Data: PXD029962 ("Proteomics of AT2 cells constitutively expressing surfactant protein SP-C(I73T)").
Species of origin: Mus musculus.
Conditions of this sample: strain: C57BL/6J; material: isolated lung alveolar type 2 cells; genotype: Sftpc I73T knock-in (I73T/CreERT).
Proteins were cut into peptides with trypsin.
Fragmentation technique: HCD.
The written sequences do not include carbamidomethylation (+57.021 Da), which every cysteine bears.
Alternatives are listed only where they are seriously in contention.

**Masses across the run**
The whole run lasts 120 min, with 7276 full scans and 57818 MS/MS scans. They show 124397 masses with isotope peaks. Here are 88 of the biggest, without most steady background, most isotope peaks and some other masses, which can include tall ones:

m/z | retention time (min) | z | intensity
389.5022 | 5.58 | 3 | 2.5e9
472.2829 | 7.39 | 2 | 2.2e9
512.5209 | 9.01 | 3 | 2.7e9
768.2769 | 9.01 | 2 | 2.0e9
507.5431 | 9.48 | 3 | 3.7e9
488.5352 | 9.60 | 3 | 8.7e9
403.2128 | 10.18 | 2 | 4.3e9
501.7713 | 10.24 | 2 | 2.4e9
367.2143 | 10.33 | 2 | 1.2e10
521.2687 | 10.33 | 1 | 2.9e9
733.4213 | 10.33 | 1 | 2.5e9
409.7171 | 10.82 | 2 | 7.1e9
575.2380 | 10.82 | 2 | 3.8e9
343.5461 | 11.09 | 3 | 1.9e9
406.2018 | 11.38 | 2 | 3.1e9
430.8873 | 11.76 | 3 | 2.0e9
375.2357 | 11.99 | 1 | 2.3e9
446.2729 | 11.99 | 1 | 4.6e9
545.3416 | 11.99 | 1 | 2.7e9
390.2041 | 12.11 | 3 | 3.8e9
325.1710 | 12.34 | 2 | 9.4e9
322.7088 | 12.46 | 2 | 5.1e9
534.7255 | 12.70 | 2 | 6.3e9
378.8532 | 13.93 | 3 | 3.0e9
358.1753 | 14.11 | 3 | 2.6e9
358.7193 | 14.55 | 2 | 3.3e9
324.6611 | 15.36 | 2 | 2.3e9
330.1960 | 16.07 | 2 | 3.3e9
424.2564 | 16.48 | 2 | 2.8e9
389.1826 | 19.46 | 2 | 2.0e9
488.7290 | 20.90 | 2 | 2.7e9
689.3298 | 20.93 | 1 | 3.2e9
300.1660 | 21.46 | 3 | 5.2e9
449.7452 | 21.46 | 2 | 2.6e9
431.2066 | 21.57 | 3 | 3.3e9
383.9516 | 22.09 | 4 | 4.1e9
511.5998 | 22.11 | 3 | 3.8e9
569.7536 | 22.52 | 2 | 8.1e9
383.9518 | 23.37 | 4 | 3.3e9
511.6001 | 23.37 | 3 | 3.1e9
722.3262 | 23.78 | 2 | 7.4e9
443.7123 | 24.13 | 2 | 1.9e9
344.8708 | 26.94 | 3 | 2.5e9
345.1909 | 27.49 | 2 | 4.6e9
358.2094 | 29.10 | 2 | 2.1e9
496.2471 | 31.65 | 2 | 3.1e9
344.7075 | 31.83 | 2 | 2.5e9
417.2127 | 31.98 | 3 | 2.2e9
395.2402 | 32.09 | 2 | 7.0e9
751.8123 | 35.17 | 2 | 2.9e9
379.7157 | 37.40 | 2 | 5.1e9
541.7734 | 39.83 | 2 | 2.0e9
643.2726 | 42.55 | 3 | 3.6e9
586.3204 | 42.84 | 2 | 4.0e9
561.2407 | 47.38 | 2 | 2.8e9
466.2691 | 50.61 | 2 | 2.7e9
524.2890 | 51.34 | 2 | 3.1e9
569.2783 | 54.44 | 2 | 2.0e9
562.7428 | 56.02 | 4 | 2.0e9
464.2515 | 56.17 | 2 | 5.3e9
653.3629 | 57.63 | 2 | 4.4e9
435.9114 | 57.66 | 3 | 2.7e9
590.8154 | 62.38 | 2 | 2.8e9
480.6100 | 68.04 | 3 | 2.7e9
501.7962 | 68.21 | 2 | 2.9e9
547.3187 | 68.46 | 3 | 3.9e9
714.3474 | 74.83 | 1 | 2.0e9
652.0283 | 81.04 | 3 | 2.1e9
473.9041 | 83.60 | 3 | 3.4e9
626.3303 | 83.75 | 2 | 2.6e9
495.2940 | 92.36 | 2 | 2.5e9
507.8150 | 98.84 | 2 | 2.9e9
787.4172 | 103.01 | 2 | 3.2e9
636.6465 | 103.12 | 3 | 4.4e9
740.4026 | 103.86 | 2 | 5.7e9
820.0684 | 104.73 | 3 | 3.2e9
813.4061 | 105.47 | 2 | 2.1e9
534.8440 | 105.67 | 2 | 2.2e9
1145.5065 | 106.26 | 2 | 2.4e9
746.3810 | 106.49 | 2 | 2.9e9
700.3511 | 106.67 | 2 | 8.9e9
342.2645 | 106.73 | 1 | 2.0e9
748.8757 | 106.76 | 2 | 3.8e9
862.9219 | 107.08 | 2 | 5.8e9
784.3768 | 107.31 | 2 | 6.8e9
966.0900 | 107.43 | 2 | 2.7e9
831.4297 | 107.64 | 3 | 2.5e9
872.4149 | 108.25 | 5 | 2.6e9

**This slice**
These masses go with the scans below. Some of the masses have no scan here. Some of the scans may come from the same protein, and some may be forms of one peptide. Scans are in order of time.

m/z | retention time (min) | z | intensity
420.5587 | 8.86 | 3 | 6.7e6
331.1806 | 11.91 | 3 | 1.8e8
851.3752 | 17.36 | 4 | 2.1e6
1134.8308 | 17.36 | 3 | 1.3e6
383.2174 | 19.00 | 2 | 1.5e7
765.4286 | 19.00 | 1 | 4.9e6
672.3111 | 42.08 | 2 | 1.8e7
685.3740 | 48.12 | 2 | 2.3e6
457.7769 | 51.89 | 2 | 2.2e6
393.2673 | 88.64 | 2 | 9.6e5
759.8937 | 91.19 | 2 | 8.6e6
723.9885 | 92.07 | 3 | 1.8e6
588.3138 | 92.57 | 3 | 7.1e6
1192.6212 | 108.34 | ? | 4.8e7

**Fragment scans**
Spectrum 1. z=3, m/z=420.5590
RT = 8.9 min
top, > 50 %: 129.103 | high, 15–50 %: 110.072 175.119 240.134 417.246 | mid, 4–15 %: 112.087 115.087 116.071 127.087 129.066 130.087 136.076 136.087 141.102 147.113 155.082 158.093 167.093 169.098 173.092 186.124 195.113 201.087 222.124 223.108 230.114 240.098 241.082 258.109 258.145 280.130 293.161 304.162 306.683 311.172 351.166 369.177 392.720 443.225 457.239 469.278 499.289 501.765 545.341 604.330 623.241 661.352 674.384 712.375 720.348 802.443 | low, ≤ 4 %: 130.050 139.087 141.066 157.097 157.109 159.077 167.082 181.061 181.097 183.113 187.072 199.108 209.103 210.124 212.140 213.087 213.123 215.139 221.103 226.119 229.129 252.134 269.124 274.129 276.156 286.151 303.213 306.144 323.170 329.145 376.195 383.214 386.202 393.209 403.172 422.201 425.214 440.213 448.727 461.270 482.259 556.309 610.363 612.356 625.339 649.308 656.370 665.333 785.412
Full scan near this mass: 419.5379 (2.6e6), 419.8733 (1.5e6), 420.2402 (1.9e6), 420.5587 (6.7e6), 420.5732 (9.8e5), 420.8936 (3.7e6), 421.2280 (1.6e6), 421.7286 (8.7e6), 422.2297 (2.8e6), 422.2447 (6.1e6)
Suggested sequence: EKAEQEKLER (confidence 99%)
Protein: Protein diaphanous homolog 2 (Diaph2, O70566)
Marked peaks:
y1 +R	175.12
y2 +E	304.16
y3 +L	417.25
y4 +K	545.34
y5 +E	674.38
y6 +Q	802.44
y8++ +AE	501.77
b2 +EK	258.15
y1-H2O	157.11
y1-NH3	158.09
y2-H2O	286.15
y5-H2O	656.37
y6-NH3	785.41
y6-H2O++	392.72
y6-NH3++	393.21
y7-H2O++	457.24
b2-H2O	240.13
b3-H2O	311.17
b4-H2O	440.21
b4-NH3++	221.10
int. AEQ	329.15
int. QEK	386.20
int. QEKL	499.29
R-NH3 immonium	112.09

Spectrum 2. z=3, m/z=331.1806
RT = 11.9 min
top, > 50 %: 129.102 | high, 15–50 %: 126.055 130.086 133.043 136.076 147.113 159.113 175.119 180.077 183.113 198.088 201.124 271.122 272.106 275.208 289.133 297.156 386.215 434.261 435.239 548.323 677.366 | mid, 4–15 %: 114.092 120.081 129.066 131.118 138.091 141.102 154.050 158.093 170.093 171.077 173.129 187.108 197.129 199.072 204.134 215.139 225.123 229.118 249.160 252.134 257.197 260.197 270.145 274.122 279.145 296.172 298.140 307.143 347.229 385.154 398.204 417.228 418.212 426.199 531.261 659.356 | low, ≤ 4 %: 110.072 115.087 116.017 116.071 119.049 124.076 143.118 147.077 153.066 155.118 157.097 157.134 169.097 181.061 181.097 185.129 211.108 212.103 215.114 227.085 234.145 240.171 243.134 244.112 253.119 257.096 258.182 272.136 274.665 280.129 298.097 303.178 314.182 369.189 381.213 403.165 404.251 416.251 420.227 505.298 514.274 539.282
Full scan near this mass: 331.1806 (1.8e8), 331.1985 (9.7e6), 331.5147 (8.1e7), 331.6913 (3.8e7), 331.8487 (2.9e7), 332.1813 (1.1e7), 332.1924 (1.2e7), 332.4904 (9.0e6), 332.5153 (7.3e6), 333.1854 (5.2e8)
Suggested sequence: QSVELCKK (confidence 99%)
Protein: Clathrin heavy chain 1 (Cltc, Q68FD5)
Marked peaks:
y1 +K	147.11
y2 +K	275.21
y3 +C	435.24
y4 +L	548.32
y4++	274.67
y5 +E	677.37
y1-H2O	129.10
y1-NH3	130.09
y2-H2O	257.20
y2-NH3	258.18
y3-H2O	417.23
y3-NH3	418.21
y5-H2O	659.36
b2-H2O	198.09
b2-NH3	199.07
b3-H2O	297.16
b3-NH3	298.14
b4-H2O	426.20
b5-H2O	539.28
int. ELC-H2O	385.15
int. ELC	403.17
int. ELCK	531.26
C(cam) immonium	133.04

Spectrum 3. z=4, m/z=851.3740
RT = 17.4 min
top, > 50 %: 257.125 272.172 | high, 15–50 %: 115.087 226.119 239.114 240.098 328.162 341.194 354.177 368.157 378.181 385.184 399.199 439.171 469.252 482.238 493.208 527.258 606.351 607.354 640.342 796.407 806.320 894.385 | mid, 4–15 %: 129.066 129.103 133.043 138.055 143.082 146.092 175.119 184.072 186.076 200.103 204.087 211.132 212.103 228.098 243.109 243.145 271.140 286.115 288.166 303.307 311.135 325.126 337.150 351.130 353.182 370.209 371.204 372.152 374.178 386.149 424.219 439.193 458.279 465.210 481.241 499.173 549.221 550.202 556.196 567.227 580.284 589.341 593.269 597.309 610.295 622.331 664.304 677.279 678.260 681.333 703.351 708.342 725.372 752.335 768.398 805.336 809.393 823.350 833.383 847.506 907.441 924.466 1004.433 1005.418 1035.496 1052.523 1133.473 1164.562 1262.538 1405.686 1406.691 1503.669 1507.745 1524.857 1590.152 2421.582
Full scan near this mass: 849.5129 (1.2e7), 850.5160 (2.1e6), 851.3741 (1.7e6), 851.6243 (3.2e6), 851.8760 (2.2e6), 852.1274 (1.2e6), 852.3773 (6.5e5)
Suggested sequence: AAQQQLQQDSGGGGGGGGGAGCPQQQQAQQQS(ph)PR (confidence 90%)
Protein: Homeobox protein Nkx-2.1 (Nkx2-1, P50220)
Marked peaks:
y1 +R	175.12
y2 +P	272.17
y3 +S(ph)	439.17
y4 +Q	567.23
y6 +QQ	823.35
y7 +A	894.39
y12	1503.67
y12++	752.34
b2 +AA	143.08
b3 +Q	271.14
b4 +Q	399.20
b5 +Q	527.26
b6 +L	640.34
b7 +Q	768.40
y3-H3PO4	341.19
y4-H3PO4	469.25
y4-H2O	549.22
y4-NH3	550.20
y5-H3PO4	597.31
y5-H2O	677.28
y5-NH3	678.26
y6-H3PO4	725.37
y6-H2O	805.34
y6-NH3	806.32
y7-H3PO4	796.41
y8-H3PO4	924.47
y8-H2O	1004.43
y8-NH3	1005.42
y9-H3PO4	1052.52
y9-NH3	1133.47
y12-H3PO4	1405.69
y12-H3PO4++	703.35
b6-H2O	622.33
a2	115.09
a3	243.15
a4	371.20
int. GA	129.07
int. AQ	200.10
int. PQ	226.12
int. GGGA	243.11
int. QQ	257.13
int. AQQ	328.16
int. PQQ	354.18
int. QQL	370.21
int. QQD	372.15
int. QQQ	385.18
int. CPQ	386.15
int. PQQQ	482.24
int. PQQQQ	610.30
int. PQQQQA	681.33
C(cam) immonium	133.04
y12-H3PO4 iso1	1406.69

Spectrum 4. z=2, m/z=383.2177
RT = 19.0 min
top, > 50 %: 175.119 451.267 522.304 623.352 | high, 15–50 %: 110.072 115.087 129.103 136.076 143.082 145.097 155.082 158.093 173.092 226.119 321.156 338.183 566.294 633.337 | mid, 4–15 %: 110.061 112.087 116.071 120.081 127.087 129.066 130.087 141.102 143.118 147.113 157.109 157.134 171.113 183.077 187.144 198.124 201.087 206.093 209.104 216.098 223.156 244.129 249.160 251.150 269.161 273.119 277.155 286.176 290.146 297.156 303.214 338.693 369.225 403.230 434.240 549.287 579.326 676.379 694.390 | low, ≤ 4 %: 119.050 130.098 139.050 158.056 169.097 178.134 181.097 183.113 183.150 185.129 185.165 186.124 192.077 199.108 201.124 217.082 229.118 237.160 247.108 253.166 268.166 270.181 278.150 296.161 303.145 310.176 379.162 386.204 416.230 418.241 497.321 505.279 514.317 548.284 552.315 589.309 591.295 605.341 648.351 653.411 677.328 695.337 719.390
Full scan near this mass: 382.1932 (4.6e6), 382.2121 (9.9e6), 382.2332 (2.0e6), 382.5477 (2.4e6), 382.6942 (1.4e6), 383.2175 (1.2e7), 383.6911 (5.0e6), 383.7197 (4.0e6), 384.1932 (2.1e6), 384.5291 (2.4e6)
Suggested sequence: AATAIYR (confidence 99%)
Protein: a variant or close relative of RNA-binding protein Raly (Raly, Q64012)
Marked peaks:
y1 +R	175.12
y2 +Y	338.18
y3 +I	451.27
y4 +A	522.30
y5 +T	623.35
y6 +A	694.39
b2 +AA	143.08
b3 +T	244.13
y1-H2O	157.11
y1-NH3	158.09
y2-NH3	321.16
y3-NH3	434.24
y4-NH3	505.28
y5-H2O	605.34
y6-H2O	676.38
y6-H2O++	338.69
b3-H2O	226.12
b4-H2O	297.16
a2	115.09
int. AT-CO	145.10
int. AT-H2O	155.08
int. AI-CO	157.13
int. AT	173.09
int. AI	185.13
int. IY-CO	249.16
int. TAI-H2O	268.17
int. IY	277.16
int. TAI	286.18
R-NH3 immonium	112.09
Y immonium	136.08

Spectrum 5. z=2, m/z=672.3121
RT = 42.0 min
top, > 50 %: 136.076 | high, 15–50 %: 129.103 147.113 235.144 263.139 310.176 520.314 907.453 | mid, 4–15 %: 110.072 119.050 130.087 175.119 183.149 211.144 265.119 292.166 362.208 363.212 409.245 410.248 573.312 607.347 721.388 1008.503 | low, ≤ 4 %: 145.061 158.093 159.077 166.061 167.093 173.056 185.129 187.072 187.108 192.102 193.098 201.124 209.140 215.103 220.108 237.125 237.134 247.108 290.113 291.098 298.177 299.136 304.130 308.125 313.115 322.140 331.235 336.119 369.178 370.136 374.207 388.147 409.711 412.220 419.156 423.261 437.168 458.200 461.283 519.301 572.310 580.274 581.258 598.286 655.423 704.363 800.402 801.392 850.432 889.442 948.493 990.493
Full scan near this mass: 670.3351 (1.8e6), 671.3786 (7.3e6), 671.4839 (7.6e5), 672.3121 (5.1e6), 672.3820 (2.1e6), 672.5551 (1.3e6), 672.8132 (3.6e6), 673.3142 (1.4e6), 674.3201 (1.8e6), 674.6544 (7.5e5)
Suggested sequence: DGYTGENSPLYK (confidence 99%)
Protein: Chitinase-like protein 3 (Chil3, O35744)
Marked peaks:
y1 +K	147.11
y2 +Y	310.18
y3 +L	423.26
y4 +P	520.31
y5 +S	607.35
y6 +N	721.39
y7 +E	850.43
y8 +G	907.45
y9 +T	1008.50
b2 +DG	173.06
b3 +Y	336.12
b4 +T	437.17
y1-H2O	129.10
y1-NH3	130.09
y2-H2O	292.17
y6-NH3	704.36
y8-H2O	889.44
y9-H2O	990.49
b4-H2O	419.16
a2	145.06
a3	308.13
int. TG	159.08
int. PL-CO	183.15
int. GE	187.07
int. PL	211.14
int. YT-CO	237.13
int. YT-H2O	247.11
int. YT	265.12
int. SPL	298.18
int. NSP	299.14
int. GYT-H2O	304.13
int. GYT	322.14
int. PLY	374.21
int. GENS	388.15
int. NSPL	412.22
Y immonium	136.08

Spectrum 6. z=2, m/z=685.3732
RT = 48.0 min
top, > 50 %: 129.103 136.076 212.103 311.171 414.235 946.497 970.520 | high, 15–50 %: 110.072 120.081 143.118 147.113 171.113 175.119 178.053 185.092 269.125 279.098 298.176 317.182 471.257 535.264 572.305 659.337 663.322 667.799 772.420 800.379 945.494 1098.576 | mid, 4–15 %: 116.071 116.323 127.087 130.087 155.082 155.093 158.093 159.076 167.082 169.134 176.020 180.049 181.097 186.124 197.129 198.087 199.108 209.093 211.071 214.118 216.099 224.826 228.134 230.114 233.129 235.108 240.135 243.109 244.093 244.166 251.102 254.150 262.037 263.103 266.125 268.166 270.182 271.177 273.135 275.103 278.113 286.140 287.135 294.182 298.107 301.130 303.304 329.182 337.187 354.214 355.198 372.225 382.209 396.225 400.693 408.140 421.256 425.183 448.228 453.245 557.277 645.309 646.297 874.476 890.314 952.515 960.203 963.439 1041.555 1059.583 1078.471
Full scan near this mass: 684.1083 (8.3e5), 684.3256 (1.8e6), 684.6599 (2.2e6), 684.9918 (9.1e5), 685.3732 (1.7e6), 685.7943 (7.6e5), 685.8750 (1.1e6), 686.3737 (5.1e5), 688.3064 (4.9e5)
Suggested sequence: TGIGAPTISTGPP(ox)GK (confidence 75%)
Protein: Chitinase-like protein 3 (Chil3, O35744), if the peptide is right
Marked peaks:
y1 +K	147.11
y3 +P(ox)G	317.18
y4 +P	414.24
y5 +G	471.26
y6 +T	572.31
y7 +S	659.34
y8 +I	772.42
y10 +PT	970.52
y11 +A	1041.56
y12 +G	1098.58
b2 +TG	159.08
b4 +IG	329.18
y1-H2O	129.10
y1-NH3	130.09
y2-H2O	186.12
y4-H2O	396.23
y10-H2O	952.52
b3-H2O	254.15
b4-H2O	311.17
b5-H2O	382.21
a3	244.17
int. GIG	228.13

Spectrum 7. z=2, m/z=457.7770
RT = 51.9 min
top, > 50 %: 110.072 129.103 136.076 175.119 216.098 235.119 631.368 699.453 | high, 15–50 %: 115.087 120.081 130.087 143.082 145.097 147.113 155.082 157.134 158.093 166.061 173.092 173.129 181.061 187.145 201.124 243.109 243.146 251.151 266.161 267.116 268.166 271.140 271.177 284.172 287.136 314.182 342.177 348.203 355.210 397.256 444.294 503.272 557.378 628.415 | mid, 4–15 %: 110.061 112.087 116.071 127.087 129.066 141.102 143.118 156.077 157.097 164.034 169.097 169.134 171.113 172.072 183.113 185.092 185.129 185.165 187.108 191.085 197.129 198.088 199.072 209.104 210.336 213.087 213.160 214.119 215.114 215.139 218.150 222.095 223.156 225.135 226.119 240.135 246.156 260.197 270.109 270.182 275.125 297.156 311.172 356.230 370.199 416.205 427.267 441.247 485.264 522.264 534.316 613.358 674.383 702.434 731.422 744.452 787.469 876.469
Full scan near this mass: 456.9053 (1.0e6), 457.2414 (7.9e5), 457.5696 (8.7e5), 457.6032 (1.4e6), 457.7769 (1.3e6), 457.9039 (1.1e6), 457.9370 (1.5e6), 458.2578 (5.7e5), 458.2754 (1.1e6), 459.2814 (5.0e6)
Suggested sequence: SQAALGVLR (confidence 99%)
Protein: Zinc finger protein 185 (Znf185, Q62394)
Marked peaks:
y1 +R	175.12
y4 +GVL	444.29
y5 +L	557.38
y6 +A	628.42
y7 +A	699.45
b2 +SQ	216.10
b3 +A	287.14
y1-NH3	158.09
y2-NH3	271.18
y4-NH3	427.27
b2-H2O	198.09
b2-NH3	199.07
b3-NH3	270.11
int. LGV	270.18
int. QAA	271.14
R-NH3 immonium	112.09

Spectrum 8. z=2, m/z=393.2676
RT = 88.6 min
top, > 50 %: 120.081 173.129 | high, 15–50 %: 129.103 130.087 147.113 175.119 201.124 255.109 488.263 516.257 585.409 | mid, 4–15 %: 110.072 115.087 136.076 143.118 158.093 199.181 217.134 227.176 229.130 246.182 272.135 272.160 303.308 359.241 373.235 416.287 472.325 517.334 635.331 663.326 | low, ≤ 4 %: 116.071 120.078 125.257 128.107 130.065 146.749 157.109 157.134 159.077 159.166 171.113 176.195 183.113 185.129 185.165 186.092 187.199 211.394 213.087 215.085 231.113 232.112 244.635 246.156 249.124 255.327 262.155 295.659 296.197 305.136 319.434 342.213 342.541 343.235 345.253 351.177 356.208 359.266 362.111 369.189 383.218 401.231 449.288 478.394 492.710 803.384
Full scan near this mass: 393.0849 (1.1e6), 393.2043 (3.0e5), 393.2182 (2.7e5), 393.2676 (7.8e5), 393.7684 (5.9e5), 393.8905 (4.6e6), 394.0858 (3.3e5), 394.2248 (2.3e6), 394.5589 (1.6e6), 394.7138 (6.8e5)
Suggested sequence: SLLLLAR (confidence 90%)
Protein: Protein diaphanous homolog 2 (Diaph2, O70566) (or a close relative)
Marked peaks:
y1 +R	175.12
y2 +A	246.16
y3 +L	359.24
y4 +L	472.33
y5 +L	585.41
b2 +SL	201.12
y1-H2O	157.11
y1-NH3	158.09
y2-NH3	229.13
y3-NH3	342.21
b2-H2O	183.11
b3-H2O	296.20
a2	173.13

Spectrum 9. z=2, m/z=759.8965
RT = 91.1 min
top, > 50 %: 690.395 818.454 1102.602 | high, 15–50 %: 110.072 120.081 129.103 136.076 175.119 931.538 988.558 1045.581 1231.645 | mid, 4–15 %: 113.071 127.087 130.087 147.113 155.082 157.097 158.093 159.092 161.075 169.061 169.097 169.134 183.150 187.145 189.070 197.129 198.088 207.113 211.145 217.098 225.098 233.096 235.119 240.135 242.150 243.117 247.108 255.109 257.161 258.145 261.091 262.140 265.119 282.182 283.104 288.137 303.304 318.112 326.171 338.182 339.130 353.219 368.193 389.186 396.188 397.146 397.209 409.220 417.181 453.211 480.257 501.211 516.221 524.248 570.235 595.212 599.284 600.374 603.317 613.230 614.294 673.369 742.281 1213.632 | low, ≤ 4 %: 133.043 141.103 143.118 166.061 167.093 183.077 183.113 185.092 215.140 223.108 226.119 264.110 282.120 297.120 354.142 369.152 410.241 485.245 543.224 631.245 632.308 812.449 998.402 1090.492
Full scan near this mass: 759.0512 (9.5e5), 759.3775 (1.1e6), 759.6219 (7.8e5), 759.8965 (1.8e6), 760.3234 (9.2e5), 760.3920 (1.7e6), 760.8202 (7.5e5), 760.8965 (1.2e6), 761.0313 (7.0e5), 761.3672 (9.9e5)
Suggested sequence: VGMEGGGLGAPLAAYR (confidence 99%)
Protein: Homeobox protein Nkx-2.1 (Nkx2-1, P50220)
Marked peaks:
y1 +R	175.12
y2 +Y	338.18
y3 +A	409.22
y4 +A	480.26
y6 +PL	690.40
y8 +GA	818.45
y9 +L	931.54
y10 +G	988.56
y11 +G	1045.58
y12 +G	1102.60
y13 +E	1231.65
b2 +VG	157.10
b3 +M	288.14
b4 +E	417.18
y1-NH3	158.09
y6-NH3	673.37
y13-H2O	1213.63
b7-H2O	570.24
a2	129.10
a4	389.19
int. AP-CO	141.10
int. GM-CO	161.08
int. AP	169.10
int. PL-CO	183.15
int. GM	189.07
int. PL	211.15
int. GAP	226.12
int. ME-CO	233.10
int. LGA	242.15
int. ME	261.09
int. APL	282.18
int. GME	318.11
int. APLA	353.22
Y immonium	136.08

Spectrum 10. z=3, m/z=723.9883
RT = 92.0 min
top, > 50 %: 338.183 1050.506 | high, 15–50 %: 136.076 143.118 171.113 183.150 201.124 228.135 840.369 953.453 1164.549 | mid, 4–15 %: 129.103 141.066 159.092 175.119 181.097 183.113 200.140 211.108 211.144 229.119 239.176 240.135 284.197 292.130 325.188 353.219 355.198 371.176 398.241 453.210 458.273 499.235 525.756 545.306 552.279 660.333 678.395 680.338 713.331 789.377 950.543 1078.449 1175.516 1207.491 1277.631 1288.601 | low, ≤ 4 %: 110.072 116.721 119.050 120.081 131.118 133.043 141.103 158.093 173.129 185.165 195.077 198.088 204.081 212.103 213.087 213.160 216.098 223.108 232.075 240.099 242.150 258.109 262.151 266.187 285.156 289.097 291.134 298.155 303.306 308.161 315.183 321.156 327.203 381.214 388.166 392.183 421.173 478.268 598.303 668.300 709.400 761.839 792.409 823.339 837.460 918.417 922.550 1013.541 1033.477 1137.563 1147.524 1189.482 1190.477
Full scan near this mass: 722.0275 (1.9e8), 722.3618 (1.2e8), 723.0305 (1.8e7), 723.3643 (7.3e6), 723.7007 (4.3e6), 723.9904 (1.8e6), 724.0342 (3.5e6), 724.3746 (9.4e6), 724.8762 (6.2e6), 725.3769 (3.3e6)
Suggested sequence: DLYQEWKECEEDSPVSR (confidence 99%)
Protein: Kinesin family member 13B (Kif13b, A0A286YCV9)
Marked peaks:
y1 +R	175.12
y2 +S	262.15
y4 +PV	458.27
y5 +S	545.31
y6 +D	660.33
y7 +E	789.38
y8 +E	918.42
y9 +C	1078.45
y10 +E	1207.49
y11++ +K	668.30
b2 +DL	229.12
b3 +Y	392.18
y1-NH3	158.09
y10-H2O	1189.48
b2-H2O	211.11
a2	201.12
C(cam) immonium	133.04
Y immonium	136.08
W immonium	159.09
y10-H2O iso1	1190.48
Another precursor seems to contribute: AVLNPLCQVDYR (2+), giving b2 171.11, b3 284.20, y2 338.18, b4 398.24, y3 453.21, y4 552.28, y5 680.34, y6 840.37, y7 953.45, y8 1050.51, y9 1164.55, y10 1277.63

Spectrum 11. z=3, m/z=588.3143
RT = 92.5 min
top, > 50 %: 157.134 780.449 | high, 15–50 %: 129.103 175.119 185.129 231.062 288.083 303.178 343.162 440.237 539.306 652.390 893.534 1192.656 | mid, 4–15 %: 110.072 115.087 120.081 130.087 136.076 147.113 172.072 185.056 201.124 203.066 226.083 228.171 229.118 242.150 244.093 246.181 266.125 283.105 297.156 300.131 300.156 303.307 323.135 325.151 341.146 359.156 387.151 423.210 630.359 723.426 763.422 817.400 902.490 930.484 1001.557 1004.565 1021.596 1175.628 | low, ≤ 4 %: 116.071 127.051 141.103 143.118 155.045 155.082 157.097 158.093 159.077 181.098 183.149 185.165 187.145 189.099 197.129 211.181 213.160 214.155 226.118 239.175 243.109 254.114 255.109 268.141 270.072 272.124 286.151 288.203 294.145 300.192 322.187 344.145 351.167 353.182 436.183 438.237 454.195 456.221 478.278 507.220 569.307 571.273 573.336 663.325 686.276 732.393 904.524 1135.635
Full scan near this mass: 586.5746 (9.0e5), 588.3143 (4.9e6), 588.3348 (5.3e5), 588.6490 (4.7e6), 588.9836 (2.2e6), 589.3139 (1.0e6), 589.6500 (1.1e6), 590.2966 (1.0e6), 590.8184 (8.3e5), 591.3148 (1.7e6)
Suggested sequence: ALDDGVGNQLGALVHQR (confidence 99%)
Protein: Far upstream element (FUSE) binding protein 3 (Fubp3, Q3TIX6)
Marked peaks:
y1 +R	175.12
y2 +Q	303.18
y3 +H	440.24
y4 +V	539.31
y5 +L	652.39
y6 +A	723.43
y7 +G	780.45
y8 +L	893.53
y9 +Q	1021.60
y10 +N	1135.64
y11 +G	1192.66
y14++ +DGV	732.39
b2 +AL	185.13
b3 +D	300.16
b6 +DGV	571.27
y1-NH3	158.09
y2-NH3	286.15
y3-NH3	423.21
y7-NH3	763.42
y9-NH3	1004.57
y11-NH3	1175.63
b5-H2O	454.20
a2	157.13
int. GV-CO	129.10
int. GV	157.10
int. GN	172.07
int. LV-CO	185.17
int. LD-CO	201.12
int. DD-CO	203.07
int. LV	213.16
int. QL-CO	214.16
int. LD	229.12
int. DD	231.06
int. QL	242.15
int. NQ	243.11
int. HQ	266.13
int. DGV	272.12
int. DDG	288.08
int. GNQ	300.13
int. LDD	344.15
int. DDGV	387.15
int. LVHQ	478.28
H immonium	110.07

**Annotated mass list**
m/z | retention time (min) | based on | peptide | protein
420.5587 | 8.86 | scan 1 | EKAEQEKLER | Diaph2
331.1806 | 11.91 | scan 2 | QSVELCKK | Cltc
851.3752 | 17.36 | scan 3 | AAQQQLQQDSGGGGGGGGGAGCPQQQQAQQQS(ph)PR | Nkx2-1
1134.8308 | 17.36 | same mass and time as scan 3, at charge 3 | AAQQQLQQDSGGGGGGGGGAGCPQQQQAQQQS(ph)PR | Nkx2-1
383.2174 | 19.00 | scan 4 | AATAIYR | a variant or close relative of Raly
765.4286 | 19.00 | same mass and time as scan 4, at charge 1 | AATAIYR | a variant or close relative of Raly
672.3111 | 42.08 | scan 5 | DGYTGENSPLYK | Chil3
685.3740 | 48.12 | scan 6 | TGIGAPTISTGPP(ox)GK (uncertain) | Chil3, if the peptide is right
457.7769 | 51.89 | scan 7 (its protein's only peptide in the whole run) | SQAALGVLR | Znf185 (rests on one peptide)
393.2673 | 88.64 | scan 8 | SLLLLAR | Diaph2 (or a close relative)
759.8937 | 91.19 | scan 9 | VGMEGGGLGAPLAAYR | Nkx2-1
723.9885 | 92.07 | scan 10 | DLYQEWKECEEDSPVSR | Kif13b
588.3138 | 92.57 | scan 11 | ALDDGVGNQLGALVHQR | Fubp3
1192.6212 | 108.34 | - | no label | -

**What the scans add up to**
- Scans 1 and 8: 2 peptides of Protein diaphanous homolog 2 (Diaph2, O70566). These scans cover residues 255-261 and 1024-1033 of its 1098 residues. 1 of the peptides could also come from a close relative.
- Scans 3 and 9: 2 peptides of Homeobox protein Nkx-2.1 (Nkx2-1, P50220). These scans cover residues 27-42 and 224-257 of its 372 residues.